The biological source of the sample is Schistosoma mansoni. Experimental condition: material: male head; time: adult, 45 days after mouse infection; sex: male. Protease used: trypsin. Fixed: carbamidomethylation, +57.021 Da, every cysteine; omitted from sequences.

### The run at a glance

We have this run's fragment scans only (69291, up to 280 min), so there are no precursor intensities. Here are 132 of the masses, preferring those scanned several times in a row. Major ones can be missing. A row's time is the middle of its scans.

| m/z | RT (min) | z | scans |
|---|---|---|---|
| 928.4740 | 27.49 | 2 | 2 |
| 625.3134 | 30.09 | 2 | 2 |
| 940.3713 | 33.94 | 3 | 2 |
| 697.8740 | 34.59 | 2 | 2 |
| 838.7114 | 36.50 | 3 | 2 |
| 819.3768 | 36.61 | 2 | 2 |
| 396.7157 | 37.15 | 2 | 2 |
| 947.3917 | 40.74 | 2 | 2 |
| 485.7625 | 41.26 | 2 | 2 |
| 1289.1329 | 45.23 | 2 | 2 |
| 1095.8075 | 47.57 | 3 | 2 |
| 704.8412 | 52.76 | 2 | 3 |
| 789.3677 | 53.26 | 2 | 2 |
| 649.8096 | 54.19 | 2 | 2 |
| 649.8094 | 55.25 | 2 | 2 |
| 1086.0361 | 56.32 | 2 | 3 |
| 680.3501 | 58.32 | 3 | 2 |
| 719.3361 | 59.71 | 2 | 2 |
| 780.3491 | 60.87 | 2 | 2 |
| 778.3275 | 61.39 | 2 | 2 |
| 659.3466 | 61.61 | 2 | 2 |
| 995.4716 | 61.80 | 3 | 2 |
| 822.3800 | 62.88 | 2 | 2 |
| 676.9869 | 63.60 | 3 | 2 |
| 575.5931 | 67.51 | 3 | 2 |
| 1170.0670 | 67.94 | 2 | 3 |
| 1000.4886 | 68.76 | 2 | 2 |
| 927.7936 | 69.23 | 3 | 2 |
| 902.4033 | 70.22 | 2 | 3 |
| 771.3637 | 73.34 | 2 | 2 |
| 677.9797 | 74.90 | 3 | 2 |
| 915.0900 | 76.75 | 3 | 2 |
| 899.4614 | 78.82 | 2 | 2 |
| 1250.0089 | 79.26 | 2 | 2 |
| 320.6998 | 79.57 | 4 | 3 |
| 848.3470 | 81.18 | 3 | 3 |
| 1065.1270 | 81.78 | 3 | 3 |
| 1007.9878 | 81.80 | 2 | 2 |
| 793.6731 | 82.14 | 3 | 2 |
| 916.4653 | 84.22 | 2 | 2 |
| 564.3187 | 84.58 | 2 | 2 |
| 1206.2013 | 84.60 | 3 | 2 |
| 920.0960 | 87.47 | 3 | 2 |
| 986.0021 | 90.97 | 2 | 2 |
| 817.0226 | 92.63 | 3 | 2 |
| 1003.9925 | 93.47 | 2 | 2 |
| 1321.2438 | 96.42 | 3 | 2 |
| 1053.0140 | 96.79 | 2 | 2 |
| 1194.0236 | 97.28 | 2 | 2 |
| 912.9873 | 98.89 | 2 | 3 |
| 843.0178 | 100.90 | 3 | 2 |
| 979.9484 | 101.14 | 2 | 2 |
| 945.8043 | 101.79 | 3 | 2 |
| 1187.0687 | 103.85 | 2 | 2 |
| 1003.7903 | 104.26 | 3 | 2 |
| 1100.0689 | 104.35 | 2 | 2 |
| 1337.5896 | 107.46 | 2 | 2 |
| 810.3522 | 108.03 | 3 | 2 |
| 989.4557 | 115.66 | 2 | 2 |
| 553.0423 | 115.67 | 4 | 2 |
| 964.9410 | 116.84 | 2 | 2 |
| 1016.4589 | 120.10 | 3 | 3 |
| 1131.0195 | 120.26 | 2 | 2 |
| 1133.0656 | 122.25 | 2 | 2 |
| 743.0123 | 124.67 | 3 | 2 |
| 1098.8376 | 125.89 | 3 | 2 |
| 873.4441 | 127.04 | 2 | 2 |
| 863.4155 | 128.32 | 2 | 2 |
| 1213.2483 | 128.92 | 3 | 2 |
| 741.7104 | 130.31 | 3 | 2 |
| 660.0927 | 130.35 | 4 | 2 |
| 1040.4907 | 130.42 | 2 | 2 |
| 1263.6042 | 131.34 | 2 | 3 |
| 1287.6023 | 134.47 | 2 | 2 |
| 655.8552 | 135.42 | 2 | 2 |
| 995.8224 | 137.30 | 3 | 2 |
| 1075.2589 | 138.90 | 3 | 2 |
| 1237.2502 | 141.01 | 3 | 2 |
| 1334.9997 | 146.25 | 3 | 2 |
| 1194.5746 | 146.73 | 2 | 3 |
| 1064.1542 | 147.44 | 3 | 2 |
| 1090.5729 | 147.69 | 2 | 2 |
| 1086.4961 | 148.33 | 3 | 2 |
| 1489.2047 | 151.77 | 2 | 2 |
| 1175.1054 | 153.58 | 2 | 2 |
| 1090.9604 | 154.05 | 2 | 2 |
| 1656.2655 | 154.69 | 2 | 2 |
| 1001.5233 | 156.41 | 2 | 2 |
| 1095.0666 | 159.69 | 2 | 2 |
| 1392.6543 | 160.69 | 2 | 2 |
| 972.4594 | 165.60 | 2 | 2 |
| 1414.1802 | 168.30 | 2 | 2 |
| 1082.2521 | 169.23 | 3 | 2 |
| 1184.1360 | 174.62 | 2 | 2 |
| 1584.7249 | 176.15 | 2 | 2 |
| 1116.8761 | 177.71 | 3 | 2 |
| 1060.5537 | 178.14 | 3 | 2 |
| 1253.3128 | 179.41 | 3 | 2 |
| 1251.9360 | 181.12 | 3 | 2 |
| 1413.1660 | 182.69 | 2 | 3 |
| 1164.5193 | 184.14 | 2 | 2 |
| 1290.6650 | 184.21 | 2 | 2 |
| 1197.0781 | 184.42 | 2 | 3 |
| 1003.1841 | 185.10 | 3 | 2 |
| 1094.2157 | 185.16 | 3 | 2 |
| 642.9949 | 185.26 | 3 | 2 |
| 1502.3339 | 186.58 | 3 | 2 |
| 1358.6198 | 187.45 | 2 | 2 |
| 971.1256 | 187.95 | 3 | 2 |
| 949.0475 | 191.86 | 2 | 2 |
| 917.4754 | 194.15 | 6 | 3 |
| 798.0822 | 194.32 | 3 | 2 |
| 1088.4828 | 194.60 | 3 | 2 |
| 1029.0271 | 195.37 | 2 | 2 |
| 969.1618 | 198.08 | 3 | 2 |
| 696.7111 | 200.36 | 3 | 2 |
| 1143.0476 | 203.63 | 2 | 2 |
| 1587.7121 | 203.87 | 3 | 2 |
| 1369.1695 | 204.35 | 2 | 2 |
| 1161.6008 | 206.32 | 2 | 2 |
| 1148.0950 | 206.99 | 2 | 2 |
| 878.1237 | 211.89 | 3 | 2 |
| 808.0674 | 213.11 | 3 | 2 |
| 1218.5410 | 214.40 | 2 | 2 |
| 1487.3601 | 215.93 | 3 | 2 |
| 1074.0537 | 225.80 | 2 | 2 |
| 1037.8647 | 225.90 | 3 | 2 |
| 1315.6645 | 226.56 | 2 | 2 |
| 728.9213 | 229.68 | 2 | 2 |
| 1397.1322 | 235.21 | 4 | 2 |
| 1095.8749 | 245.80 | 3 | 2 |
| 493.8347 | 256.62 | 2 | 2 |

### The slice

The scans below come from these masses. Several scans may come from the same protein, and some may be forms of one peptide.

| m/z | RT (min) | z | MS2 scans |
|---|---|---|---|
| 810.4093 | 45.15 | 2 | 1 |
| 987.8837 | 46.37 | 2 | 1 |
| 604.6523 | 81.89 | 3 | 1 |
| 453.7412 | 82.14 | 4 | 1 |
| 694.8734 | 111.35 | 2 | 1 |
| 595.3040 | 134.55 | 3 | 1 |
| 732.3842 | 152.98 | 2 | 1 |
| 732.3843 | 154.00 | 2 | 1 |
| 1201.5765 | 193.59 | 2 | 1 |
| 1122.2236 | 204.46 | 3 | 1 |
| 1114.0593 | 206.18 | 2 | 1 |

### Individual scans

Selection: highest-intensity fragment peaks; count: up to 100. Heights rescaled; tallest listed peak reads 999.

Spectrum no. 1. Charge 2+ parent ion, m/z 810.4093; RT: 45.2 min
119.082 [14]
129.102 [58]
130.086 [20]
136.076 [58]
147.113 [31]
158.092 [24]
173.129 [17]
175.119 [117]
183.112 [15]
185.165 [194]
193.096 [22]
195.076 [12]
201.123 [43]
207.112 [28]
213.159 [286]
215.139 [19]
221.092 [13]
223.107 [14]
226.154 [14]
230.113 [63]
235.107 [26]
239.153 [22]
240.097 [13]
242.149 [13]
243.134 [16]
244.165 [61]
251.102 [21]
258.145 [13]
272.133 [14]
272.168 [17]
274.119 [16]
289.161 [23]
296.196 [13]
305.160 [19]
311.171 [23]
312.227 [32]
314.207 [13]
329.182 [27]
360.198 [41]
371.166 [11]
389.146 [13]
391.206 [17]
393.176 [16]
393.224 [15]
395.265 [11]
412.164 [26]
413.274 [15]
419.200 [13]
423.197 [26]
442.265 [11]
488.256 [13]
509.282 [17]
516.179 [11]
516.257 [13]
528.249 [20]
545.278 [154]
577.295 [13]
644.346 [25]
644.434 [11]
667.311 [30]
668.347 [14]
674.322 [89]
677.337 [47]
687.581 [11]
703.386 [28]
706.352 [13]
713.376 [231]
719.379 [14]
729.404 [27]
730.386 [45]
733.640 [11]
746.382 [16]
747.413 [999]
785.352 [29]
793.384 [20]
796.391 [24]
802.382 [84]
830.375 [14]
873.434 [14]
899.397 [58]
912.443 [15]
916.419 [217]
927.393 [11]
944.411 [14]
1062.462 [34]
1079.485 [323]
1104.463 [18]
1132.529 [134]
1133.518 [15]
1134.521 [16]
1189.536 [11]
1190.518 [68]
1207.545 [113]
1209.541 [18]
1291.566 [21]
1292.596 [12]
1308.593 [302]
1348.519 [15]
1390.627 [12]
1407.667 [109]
Leading candidate: VLVTQYNQEGQANR (confident, 99%)
Protein: Uncharacterized protein (A0A5K4FCX7)
Annotation: 175.119 = y1, 289.161 = y2, 360.198 = y3, 488.256 = y4, 545.278 = y5, 674.322 = y6, 802.382 = y7, 916.419 = y8, 1079.485 = y9, 1207.545 = y10, 1308.593 = y11, 1407.667 = y12, 213.159 = b2, 312.227 = b3, 413.274 = b4, 158.092 = y1-NH3, 272.133 = y2-NH3, 528.249 = y5-NH3, 785.352 = y7-NH3, 393.176 = y7-NH3++, 899.397 = y8-NH3, 1062.462 = y9-NH3, 1189.536 = y10-H2O, 1190.518 = y10-NH3, 1291.566 = y11-NH3, 1390.627 = y12-NH3, 395.265 = b4-H2O, 185.165 = a2, 173.129 = VT-CO internal, 183.112 = VT-H2O internal, 201.123 = VT internal, 230.113 = TQ internal, 296.196 = LVT-H2O internal, 311.171 = VTQ-H2O internal, 314.207 = LVT internal, 329.182 = VTQ internal, 371.166 = GQAN internal, 442.265 = LVTQ internal, 136.076 = immonium Y

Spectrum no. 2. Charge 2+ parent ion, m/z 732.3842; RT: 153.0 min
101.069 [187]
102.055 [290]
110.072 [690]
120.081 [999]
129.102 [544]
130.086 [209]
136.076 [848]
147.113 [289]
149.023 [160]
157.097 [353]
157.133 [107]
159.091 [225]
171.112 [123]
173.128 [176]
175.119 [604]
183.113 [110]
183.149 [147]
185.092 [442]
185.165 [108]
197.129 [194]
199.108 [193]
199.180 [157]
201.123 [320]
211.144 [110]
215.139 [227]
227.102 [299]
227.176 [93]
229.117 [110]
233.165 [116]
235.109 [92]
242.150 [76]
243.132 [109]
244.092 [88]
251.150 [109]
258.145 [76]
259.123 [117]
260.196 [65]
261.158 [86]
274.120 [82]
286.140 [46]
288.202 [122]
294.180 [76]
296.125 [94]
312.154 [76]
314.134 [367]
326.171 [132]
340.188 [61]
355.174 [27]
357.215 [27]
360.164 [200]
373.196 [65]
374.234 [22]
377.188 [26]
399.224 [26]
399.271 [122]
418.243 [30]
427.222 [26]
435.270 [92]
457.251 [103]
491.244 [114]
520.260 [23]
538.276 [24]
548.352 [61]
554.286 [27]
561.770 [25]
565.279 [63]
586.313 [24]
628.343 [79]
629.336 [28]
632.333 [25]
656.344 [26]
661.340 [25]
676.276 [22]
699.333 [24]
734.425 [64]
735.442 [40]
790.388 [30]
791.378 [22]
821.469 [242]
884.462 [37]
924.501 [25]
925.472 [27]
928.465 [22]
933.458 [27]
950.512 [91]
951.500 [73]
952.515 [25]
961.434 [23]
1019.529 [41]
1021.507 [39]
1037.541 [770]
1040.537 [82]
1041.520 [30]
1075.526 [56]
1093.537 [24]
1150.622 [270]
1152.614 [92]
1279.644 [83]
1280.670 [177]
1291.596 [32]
Leading candidate: SPELSESWIFLR (probable, 90%)
Protein: Ubiquinone biosynthesis protein (A0A3Q0KEM3)
Annotation: 175.119 = y1, 288.202 = y2, 435.270 = y3, 548.352 = y4, 821.469 = y6, 950.512 = y7, 1037.541 = y8, 1150.622 = y9, 185.092 = b2, 314.134 = b3, 427.222 = b4, 418.243 = y3-NH3, 1019.529 = y8-H2O, 296.125 = b3-H2O, 157.097 = a2, 286.140 = a3, 399.224 = a4, 340.188 = PEL internal, 102.055 = immonium E, 120.081 = immonium F, 159.091 = immonium W

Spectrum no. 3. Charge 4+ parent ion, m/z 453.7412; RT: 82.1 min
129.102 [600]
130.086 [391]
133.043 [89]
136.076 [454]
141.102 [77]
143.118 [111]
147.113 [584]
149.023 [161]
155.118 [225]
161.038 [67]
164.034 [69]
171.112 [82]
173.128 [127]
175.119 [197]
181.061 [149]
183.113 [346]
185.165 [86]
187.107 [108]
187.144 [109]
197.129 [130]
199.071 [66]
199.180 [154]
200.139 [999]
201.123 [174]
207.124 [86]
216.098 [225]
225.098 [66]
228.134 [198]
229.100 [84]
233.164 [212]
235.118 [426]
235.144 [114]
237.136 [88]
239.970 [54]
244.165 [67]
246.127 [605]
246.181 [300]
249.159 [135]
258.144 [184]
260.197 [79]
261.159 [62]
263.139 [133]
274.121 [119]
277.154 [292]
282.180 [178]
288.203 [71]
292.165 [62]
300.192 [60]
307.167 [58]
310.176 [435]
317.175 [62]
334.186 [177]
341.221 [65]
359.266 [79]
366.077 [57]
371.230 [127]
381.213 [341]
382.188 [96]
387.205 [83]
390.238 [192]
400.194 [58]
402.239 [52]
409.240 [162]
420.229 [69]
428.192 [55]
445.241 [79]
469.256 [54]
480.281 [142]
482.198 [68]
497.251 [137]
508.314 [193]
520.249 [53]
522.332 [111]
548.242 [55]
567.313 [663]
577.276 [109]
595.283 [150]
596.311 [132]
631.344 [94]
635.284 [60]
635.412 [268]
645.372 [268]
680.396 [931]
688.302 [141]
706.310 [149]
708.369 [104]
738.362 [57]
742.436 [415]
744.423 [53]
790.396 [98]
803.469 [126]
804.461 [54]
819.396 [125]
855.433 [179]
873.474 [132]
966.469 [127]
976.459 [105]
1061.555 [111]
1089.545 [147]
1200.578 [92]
Leading candidate: SQLGEHSALFPHVYVK (probable, 90%)
Protein: Uncharacterized protein (A0A5K4FCX7)
Annotation: 147.113 = y1, 246.181 = y2, 409.240 = y3, 508.314 = y4, 645.372 = y5, 216.098 = b2, 129.102 = y1-H2O, 130.086 = y1-NH3, 199.071 = b2-NH3, 635.284 = b6-NH3, 136.076 = immonium Y

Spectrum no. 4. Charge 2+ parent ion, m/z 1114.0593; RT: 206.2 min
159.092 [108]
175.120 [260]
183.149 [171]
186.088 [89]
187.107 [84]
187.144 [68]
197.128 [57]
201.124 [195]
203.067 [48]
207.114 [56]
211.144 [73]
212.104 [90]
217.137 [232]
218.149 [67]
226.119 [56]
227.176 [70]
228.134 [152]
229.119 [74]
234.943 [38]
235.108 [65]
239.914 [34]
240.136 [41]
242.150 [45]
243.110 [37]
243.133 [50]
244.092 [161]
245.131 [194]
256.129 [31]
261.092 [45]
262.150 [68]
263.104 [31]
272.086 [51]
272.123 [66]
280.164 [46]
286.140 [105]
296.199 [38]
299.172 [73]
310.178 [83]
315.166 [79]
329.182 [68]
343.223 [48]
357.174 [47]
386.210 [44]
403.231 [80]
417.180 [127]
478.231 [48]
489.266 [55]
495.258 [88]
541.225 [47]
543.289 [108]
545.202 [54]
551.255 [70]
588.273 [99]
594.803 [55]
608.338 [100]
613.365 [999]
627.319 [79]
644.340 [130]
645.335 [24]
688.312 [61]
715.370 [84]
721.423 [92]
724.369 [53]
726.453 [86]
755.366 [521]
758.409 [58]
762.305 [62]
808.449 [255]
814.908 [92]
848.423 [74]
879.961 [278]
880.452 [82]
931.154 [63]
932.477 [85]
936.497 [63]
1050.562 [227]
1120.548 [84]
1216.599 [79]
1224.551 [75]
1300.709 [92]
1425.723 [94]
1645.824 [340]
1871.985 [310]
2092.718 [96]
Leading candidate: MLGDVQDSWSSVISIINAYK with an M+1 precursor (probable, 90%)
Protein: Alpha-galactosidase (NAGAL, G4VLE3)
Annotation: 310.178 = y2, 495.258 = y4, 608.338 = y5, 721.423 = y6, 808.449 = y7, 245.131 = b2, 417.180 = b4, 478.231 = y4-NH3, 217.137 = a2, 159.092 = immonium W

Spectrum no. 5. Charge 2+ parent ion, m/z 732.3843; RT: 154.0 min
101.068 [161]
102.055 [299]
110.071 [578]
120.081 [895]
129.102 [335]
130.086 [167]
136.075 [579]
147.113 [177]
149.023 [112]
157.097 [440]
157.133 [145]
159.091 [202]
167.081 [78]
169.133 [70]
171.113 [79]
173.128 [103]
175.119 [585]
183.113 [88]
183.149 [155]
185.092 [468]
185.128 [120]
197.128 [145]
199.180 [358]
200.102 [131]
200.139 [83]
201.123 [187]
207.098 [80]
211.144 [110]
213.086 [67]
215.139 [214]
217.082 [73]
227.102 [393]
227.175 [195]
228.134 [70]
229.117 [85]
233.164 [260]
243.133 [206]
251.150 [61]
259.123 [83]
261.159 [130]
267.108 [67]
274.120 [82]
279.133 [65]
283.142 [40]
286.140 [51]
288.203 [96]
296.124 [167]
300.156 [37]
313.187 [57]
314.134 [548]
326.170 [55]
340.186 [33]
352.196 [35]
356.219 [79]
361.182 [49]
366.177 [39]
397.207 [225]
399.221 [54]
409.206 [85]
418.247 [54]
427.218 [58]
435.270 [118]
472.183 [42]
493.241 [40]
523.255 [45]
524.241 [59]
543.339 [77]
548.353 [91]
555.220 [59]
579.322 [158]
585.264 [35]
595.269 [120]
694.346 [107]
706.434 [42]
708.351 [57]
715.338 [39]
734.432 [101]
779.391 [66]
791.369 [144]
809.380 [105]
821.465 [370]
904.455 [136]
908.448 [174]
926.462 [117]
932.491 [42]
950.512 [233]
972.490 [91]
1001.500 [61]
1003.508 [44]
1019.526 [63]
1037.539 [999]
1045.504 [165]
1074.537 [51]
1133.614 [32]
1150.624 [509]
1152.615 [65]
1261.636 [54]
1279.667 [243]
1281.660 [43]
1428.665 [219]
Same precursor as scan 2. Shared peaks include scan 2's y1, y2, y3, y4, y6, y7, y8 and y9.
Leading candidate: SPELSESWIFLR (probable, 90%)
Protein: Ubiquinone biosynthesis protein (A0A3Q0KEM3)
Annotation: 175.119 = y1, 288.203 = y2, 435.270 = y3, 548.353 = y4, 734.432 = y5, 821.465 = y6, 950.512 = y7, 1037.539 = y8, 1150.624 = y9, 1279.667 = y10, 185.092 = b2, 314.134 = b3, 427.218 = b4, 418.247 = y3-NH3, 932.491 = y7-H2O, 1019.526 = y8-H2O, 167.081 = b2-H2O, 296.124 = b3-H2O, 409.206 = b4-H2O, 157.097 = a2, 286.140 = a3, 399.221 = a4, 173.128 = LS-CO internal, 183.113 = LS-H2O internal, 201.123 = LS internal, 215.139 = EL-CO internal, 217.082 = SE internal, 227.102 = PE internal, 233.164 = IF-CO internal, 243.133 = EL internal, 261.159 = IF internal, 274.120 = SW internal, 340.186 = PEL internal, 102.055 = immonium E, 120.081 = immonium F, 159.091 = immonium W

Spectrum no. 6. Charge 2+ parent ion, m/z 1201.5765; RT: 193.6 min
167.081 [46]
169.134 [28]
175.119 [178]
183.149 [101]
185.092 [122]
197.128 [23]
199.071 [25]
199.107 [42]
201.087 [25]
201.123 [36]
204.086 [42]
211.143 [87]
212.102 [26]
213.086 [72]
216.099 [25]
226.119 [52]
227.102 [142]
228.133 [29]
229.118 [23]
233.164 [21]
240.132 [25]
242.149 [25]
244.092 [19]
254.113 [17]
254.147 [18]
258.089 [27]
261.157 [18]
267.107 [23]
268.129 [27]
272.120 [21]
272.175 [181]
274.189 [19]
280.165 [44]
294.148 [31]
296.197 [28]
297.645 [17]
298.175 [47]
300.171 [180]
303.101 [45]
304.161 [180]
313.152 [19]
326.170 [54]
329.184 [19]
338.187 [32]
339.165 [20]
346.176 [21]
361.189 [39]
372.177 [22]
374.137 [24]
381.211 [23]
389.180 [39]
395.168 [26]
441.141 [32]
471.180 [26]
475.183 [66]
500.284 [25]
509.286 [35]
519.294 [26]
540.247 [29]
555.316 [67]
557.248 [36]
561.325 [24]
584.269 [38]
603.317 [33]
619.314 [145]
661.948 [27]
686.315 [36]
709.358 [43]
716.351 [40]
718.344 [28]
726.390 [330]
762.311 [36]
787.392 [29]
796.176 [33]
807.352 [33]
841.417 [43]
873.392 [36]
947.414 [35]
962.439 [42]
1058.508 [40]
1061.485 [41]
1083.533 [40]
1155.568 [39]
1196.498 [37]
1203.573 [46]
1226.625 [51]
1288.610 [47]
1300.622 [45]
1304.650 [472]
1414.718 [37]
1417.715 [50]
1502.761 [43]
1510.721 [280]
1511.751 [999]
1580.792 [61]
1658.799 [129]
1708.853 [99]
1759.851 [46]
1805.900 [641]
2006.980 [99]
Leading candidate: GSDSPLSTFPSTAAEIDQFLYR (probable, 90%)
Protein: Ubiquinone biosynthesis protein (A0A3Q0KEM3)
Annotation: 175.119 = y1, 338.187 = y2, 726.390 = y5, 841.417 = y6, 1083.533 = y8, 557.248 = b6, 709.358 = y5-NH3

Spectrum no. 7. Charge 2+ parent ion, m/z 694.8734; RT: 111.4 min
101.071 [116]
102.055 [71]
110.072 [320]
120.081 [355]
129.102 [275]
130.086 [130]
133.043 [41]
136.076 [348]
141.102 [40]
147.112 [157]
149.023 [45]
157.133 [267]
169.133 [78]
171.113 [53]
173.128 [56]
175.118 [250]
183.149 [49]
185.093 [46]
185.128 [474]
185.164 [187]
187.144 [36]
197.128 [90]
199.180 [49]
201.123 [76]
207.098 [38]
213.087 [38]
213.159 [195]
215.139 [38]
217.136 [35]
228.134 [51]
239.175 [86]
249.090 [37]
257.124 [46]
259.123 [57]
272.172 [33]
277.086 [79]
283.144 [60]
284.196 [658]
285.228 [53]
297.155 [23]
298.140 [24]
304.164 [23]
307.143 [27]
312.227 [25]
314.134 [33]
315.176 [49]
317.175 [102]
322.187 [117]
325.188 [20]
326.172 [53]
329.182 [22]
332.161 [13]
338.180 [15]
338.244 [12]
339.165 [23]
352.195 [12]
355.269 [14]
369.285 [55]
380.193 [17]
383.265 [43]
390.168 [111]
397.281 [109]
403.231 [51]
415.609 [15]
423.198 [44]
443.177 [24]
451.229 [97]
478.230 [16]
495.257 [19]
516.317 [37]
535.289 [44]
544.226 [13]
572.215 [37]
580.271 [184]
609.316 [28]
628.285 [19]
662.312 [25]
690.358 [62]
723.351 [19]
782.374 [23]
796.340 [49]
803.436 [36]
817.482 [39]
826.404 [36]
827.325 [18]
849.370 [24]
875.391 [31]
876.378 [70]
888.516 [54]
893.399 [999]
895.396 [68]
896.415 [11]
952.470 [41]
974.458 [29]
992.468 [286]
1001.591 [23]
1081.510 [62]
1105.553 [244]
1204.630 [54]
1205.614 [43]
Leading candidate: AIVIVPTDEEFR (confident, 99%)
Protein: Uncharacterized protein (A0A5K4FCX7)
Annotation: 175.118 = y1, 322.187 = y2, 451.229 = y3, 580.271 = y4, 796.340 = y6, 893.399 = y7, 992.468 = y8, 1105.553 = y9, 1204.630 = y10, 185.128 = b2, 284.196 = b3, 397.281 = b4, 390.168 = y6-NH3++, 875.391 = y7-H2O, 876.378 = y7-NH3, 974.458 = y8-H2O, 157.133 = a2, 369.285 = a4, 169.133 = VP-CO internal, 185.164 = IV-CO internal, 197.128 = VP internal, 213.159 = IV internal, 312.227 = VIV internal, 314.134 = PTD internal, 443.177 = PTDE internal, 572.215 = PTDEE internal, 102.055 = immonium E, 120.081 = immonium F

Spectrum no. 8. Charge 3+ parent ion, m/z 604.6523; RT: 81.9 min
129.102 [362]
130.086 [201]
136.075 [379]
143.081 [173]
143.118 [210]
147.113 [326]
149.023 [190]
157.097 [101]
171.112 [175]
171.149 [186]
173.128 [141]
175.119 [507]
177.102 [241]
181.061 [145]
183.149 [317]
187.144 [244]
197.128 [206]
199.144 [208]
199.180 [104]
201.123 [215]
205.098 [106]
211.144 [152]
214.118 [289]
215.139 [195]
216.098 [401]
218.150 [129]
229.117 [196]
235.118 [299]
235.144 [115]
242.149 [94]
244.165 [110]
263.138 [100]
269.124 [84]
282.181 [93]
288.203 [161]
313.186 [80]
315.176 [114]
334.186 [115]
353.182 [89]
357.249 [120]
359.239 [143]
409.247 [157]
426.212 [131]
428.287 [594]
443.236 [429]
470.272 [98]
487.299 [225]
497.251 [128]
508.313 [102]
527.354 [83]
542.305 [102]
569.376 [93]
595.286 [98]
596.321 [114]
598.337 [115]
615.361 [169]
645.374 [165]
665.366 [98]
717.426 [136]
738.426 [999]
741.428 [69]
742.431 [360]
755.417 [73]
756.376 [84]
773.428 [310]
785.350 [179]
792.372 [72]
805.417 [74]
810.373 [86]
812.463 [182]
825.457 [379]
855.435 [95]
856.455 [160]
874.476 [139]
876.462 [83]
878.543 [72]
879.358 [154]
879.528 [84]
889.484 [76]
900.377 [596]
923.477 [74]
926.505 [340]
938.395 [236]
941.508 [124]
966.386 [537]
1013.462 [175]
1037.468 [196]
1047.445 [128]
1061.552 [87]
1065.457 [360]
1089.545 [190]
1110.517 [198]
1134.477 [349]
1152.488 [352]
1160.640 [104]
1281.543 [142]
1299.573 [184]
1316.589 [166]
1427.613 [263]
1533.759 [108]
Same neutral mass as scan 3, in a different charge state and at about the same time. Recurring here: scan 3's b2, y1, y3, y4 and y5.
Leading candidate: SQLGEHSALFPHVYVK (probable, 90%)
Protein: Uncharacterized protein (A0A5K4FCX7)
Annotation: 147.113 = y1, 409.247 = y3, 508.313 = y4, 645.374 = y5, 742.431 = y6, 889.484 = y7, 1160.640 = y10, 216.098 = b2, 810.373 = b8, 129.102 = y1-H2O, 130.086 = y1-NH3, 792.372 = b8-H2O, 136.075 = immonium Y

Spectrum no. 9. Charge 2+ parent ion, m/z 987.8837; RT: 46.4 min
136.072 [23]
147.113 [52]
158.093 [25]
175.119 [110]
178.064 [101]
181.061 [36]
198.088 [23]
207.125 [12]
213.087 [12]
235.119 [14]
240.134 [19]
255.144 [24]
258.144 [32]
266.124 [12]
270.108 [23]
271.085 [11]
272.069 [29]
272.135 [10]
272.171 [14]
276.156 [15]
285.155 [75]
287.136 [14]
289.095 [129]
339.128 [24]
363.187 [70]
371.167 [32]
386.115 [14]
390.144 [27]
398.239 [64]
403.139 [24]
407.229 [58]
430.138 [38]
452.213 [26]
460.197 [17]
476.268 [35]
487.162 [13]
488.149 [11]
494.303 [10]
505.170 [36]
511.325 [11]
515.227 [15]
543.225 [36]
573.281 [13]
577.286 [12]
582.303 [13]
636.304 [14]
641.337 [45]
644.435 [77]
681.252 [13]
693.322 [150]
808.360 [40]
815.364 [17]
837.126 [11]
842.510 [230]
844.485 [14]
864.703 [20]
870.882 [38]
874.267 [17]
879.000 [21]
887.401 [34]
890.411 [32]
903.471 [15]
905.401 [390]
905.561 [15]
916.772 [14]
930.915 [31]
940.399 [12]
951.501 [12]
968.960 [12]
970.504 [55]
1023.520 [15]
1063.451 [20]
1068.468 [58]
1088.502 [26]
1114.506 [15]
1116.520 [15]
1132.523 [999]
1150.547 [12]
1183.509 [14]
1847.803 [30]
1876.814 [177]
Leading candidate: CQTDCQNYPDGCISEK (confident, 99%)
Protein: Alpha-galactosidase (NAGAL, G4VLE3)
Annotation: 147.113 = y1, 276.156 = y2, 363.187 = y3, 476.268 = y4, 636.304 = y5, 693.322 = y6, 905.401 = y8, 1068.468 = y9, 289.095 = b2, 390.144 = b3, 505.170 = b4, 258.144 = y2-H2O, 271.085 = b2-H2O, 272.069 = b2-NH3, 487.162 = b4-H2O, 488.149 = b4-NH3, 270.108 = PDG internal, 403.139 = CQN internal, 430.138 = PDGC internal, 543.225 = PDGCI internal

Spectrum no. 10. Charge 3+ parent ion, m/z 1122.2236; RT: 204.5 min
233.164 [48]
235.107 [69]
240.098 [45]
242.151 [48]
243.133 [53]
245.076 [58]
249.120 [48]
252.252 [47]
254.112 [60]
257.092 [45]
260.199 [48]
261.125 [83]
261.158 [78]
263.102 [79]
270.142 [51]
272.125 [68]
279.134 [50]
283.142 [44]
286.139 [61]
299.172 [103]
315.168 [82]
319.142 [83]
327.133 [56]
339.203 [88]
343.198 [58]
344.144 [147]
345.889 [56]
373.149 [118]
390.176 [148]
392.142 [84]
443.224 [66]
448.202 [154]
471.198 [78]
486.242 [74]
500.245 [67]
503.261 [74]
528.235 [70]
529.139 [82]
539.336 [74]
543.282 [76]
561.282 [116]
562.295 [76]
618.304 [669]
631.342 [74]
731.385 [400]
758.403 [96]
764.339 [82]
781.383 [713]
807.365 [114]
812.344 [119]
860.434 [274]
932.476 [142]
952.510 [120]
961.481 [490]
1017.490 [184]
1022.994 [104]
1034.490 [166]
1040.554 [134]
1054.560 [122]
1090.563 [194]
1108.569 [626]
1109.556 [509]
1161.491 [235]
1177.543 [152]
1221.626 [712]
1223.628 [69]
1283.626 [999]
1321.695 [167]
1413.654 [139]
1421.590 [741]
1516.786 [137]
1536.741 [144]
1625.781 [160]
Leading candidate: ANFGIPRPVSEDPSSVFDEVIFTELGLDDAK (probable, 90%)
Protein: Uncharacterized protein (A0A5K4FCX7)
Annotation: 448.202 = y4, 561.282 = y5, 618.304 = y6, 731.385 = y7, 860.434 = y8, 961.481 = y9, 1108.569 = y10, 1221.626 = y11, 1516.786 = y28++, 390.176 = b4, 503.261 = b5, 1283.626 = b12, 1022.994 = b19++, 315.168 = y3-H2O, 543.282 = y5-H2O, 373.149 = b4-NH3, 486.242 = b5-NH3, 1536.741 = b15-H2O, 233.164 = IF-CO internal, 235.107 = FD-CO internal, 243.133 = EL internal, 245.076 = ED internal, 249.120 = FT internal, 254.112 = PSS-H2O internal, 261.158 = IF internal, 263.102 = FD internal, 272.125 = PSS internal, 286.139 = GLD internal, 319.142 = NFG internal, 344.144 = DEV internal, 392.142 = FDE internal

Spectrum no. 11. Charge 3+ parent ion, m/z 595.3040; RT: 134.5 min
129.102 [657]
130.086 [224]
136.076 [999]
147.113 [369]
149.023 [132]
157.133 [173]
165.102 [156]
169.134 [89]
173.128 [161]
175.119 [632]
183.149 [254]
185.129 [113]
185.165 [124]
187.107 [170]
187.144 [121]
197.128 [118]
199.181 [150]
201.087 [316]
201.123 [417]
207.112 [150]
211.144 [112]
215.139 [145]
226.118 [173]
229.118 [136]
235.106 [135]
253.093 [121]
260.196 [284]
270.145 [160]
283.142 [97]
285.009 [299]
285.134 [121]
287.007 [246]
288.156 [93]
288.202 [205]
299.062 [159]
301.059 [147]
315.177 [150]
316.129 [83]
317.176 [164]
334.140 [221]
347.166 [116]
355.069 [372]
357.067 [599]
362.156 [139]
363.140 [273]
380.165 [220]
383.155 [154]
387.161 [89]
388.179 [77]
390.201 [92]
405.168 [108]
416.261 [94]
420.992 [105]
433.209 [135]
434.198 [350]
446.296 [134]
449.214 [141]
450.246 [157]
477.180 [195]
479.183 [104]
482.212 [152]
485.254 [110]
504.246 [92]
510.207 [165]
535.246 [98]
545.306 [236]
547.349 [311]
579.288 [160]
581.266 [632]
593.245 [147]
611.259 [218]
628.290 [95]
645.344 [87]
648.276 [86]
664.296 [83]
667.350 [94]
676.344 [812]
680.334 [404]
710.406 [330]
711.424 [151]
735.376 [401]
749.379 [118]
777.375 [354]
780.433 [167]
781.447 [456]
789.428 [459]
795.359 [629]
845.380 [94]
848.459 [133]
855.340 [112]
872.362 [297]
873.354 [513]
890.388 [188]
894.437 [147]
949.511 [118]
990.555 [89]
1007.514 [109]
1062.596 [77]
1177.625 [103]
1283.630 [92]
Leading candidate: ISGDKFELVDVFSGDR (probable, 90%)
Protein: Alpha-galactosidase (NAGAL, G4VLE3)
Annotation: 175.119 = y1, 347.166 = y3, 434.198 = y4, 581.266 = y5, 680.334 = y6, 795.359 = y7, 894.437 = y8, 1007.514 = y9, 1283.630 = y11, 201.123 = b2, 777.375 = b7, 173.128 = a2, 749.379 = a7
Probable second peptide in the scan: QNHFTFDIAYTSVLK, charge 3, m/z 595.31; its peaks: 147.113 = y1, 260.196 = y2, 380.165 = b3, 446.296 = y4, 710.406 = y6, 781.447 = y7

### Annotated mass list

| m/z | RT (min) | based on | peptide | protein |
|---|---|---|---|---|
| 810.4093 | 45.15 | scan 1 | VLVTQYNQEGQANR | Uncharacterized protein (A0A5K4FCX7) |
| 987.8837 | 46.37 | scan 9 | CQTDCQNYPDGCISEK | NAGAL |
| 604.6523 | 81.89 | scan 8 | SQLGEHSALFPHVYVK | Uncharacterized protein (A0A5K4FCX7) |
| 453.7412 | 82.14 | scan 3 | SQLGEHSALFPHVYVK | Uncharacterized protein (A0A5K4FCX7) |
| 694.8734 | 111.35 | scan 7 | AIVIVPTDEEFR | Uncharacterized protein (A0A5K4FCX7) |
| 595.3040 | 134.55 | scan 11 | ISGDKFELVDVFSGDR | NAGAL |
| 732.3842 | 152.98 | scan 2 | SPELSESWIFLR | Ubiquinone biosynthesis protein (A0A3Q0KEM3) |
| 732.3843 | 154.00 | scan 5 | SPELSESWIFLR | Ubiquinone biosynthesis protein (A0A3Q0KEM3) |
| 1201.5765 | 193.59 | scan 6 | GSDSPLSTFPSTAAEIDQFLYR | Ubiquinone biosynthesis protein (A0A3Q0KEM3) |
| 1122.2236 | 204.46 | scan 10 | ANFGIPRPVSEDPSSVFDEVIFTELGLDDAK | Uncharacterized protein (A0A5K4FCX7) |
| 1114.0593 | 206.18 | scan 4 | MLGDVQDSWSSVISIINAYK with an M+1 precursor | NAGAL |

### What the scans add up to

- Scans 1, 3, 7, 8 and 10: 4 peptides of Uncharacterized protein (A0A5K4FCX7). These scans cover residues 317-332, 492-503 and 527-571 of its 1369 residues.
- Scans 2, 5 and 6: 2 peptides of Ubiquinone biosynthesis protein (A0A3Q0KEM3). These scans cover residues 154-175 and 254-265 of its 307 residues.
- Scans 4, 9 and 11: 3 peptides of Alpha-galactosidase (NAGAL, G4VLE3). These scans cover residues 17-32, 196-215 and 349-364 of its 408 residues.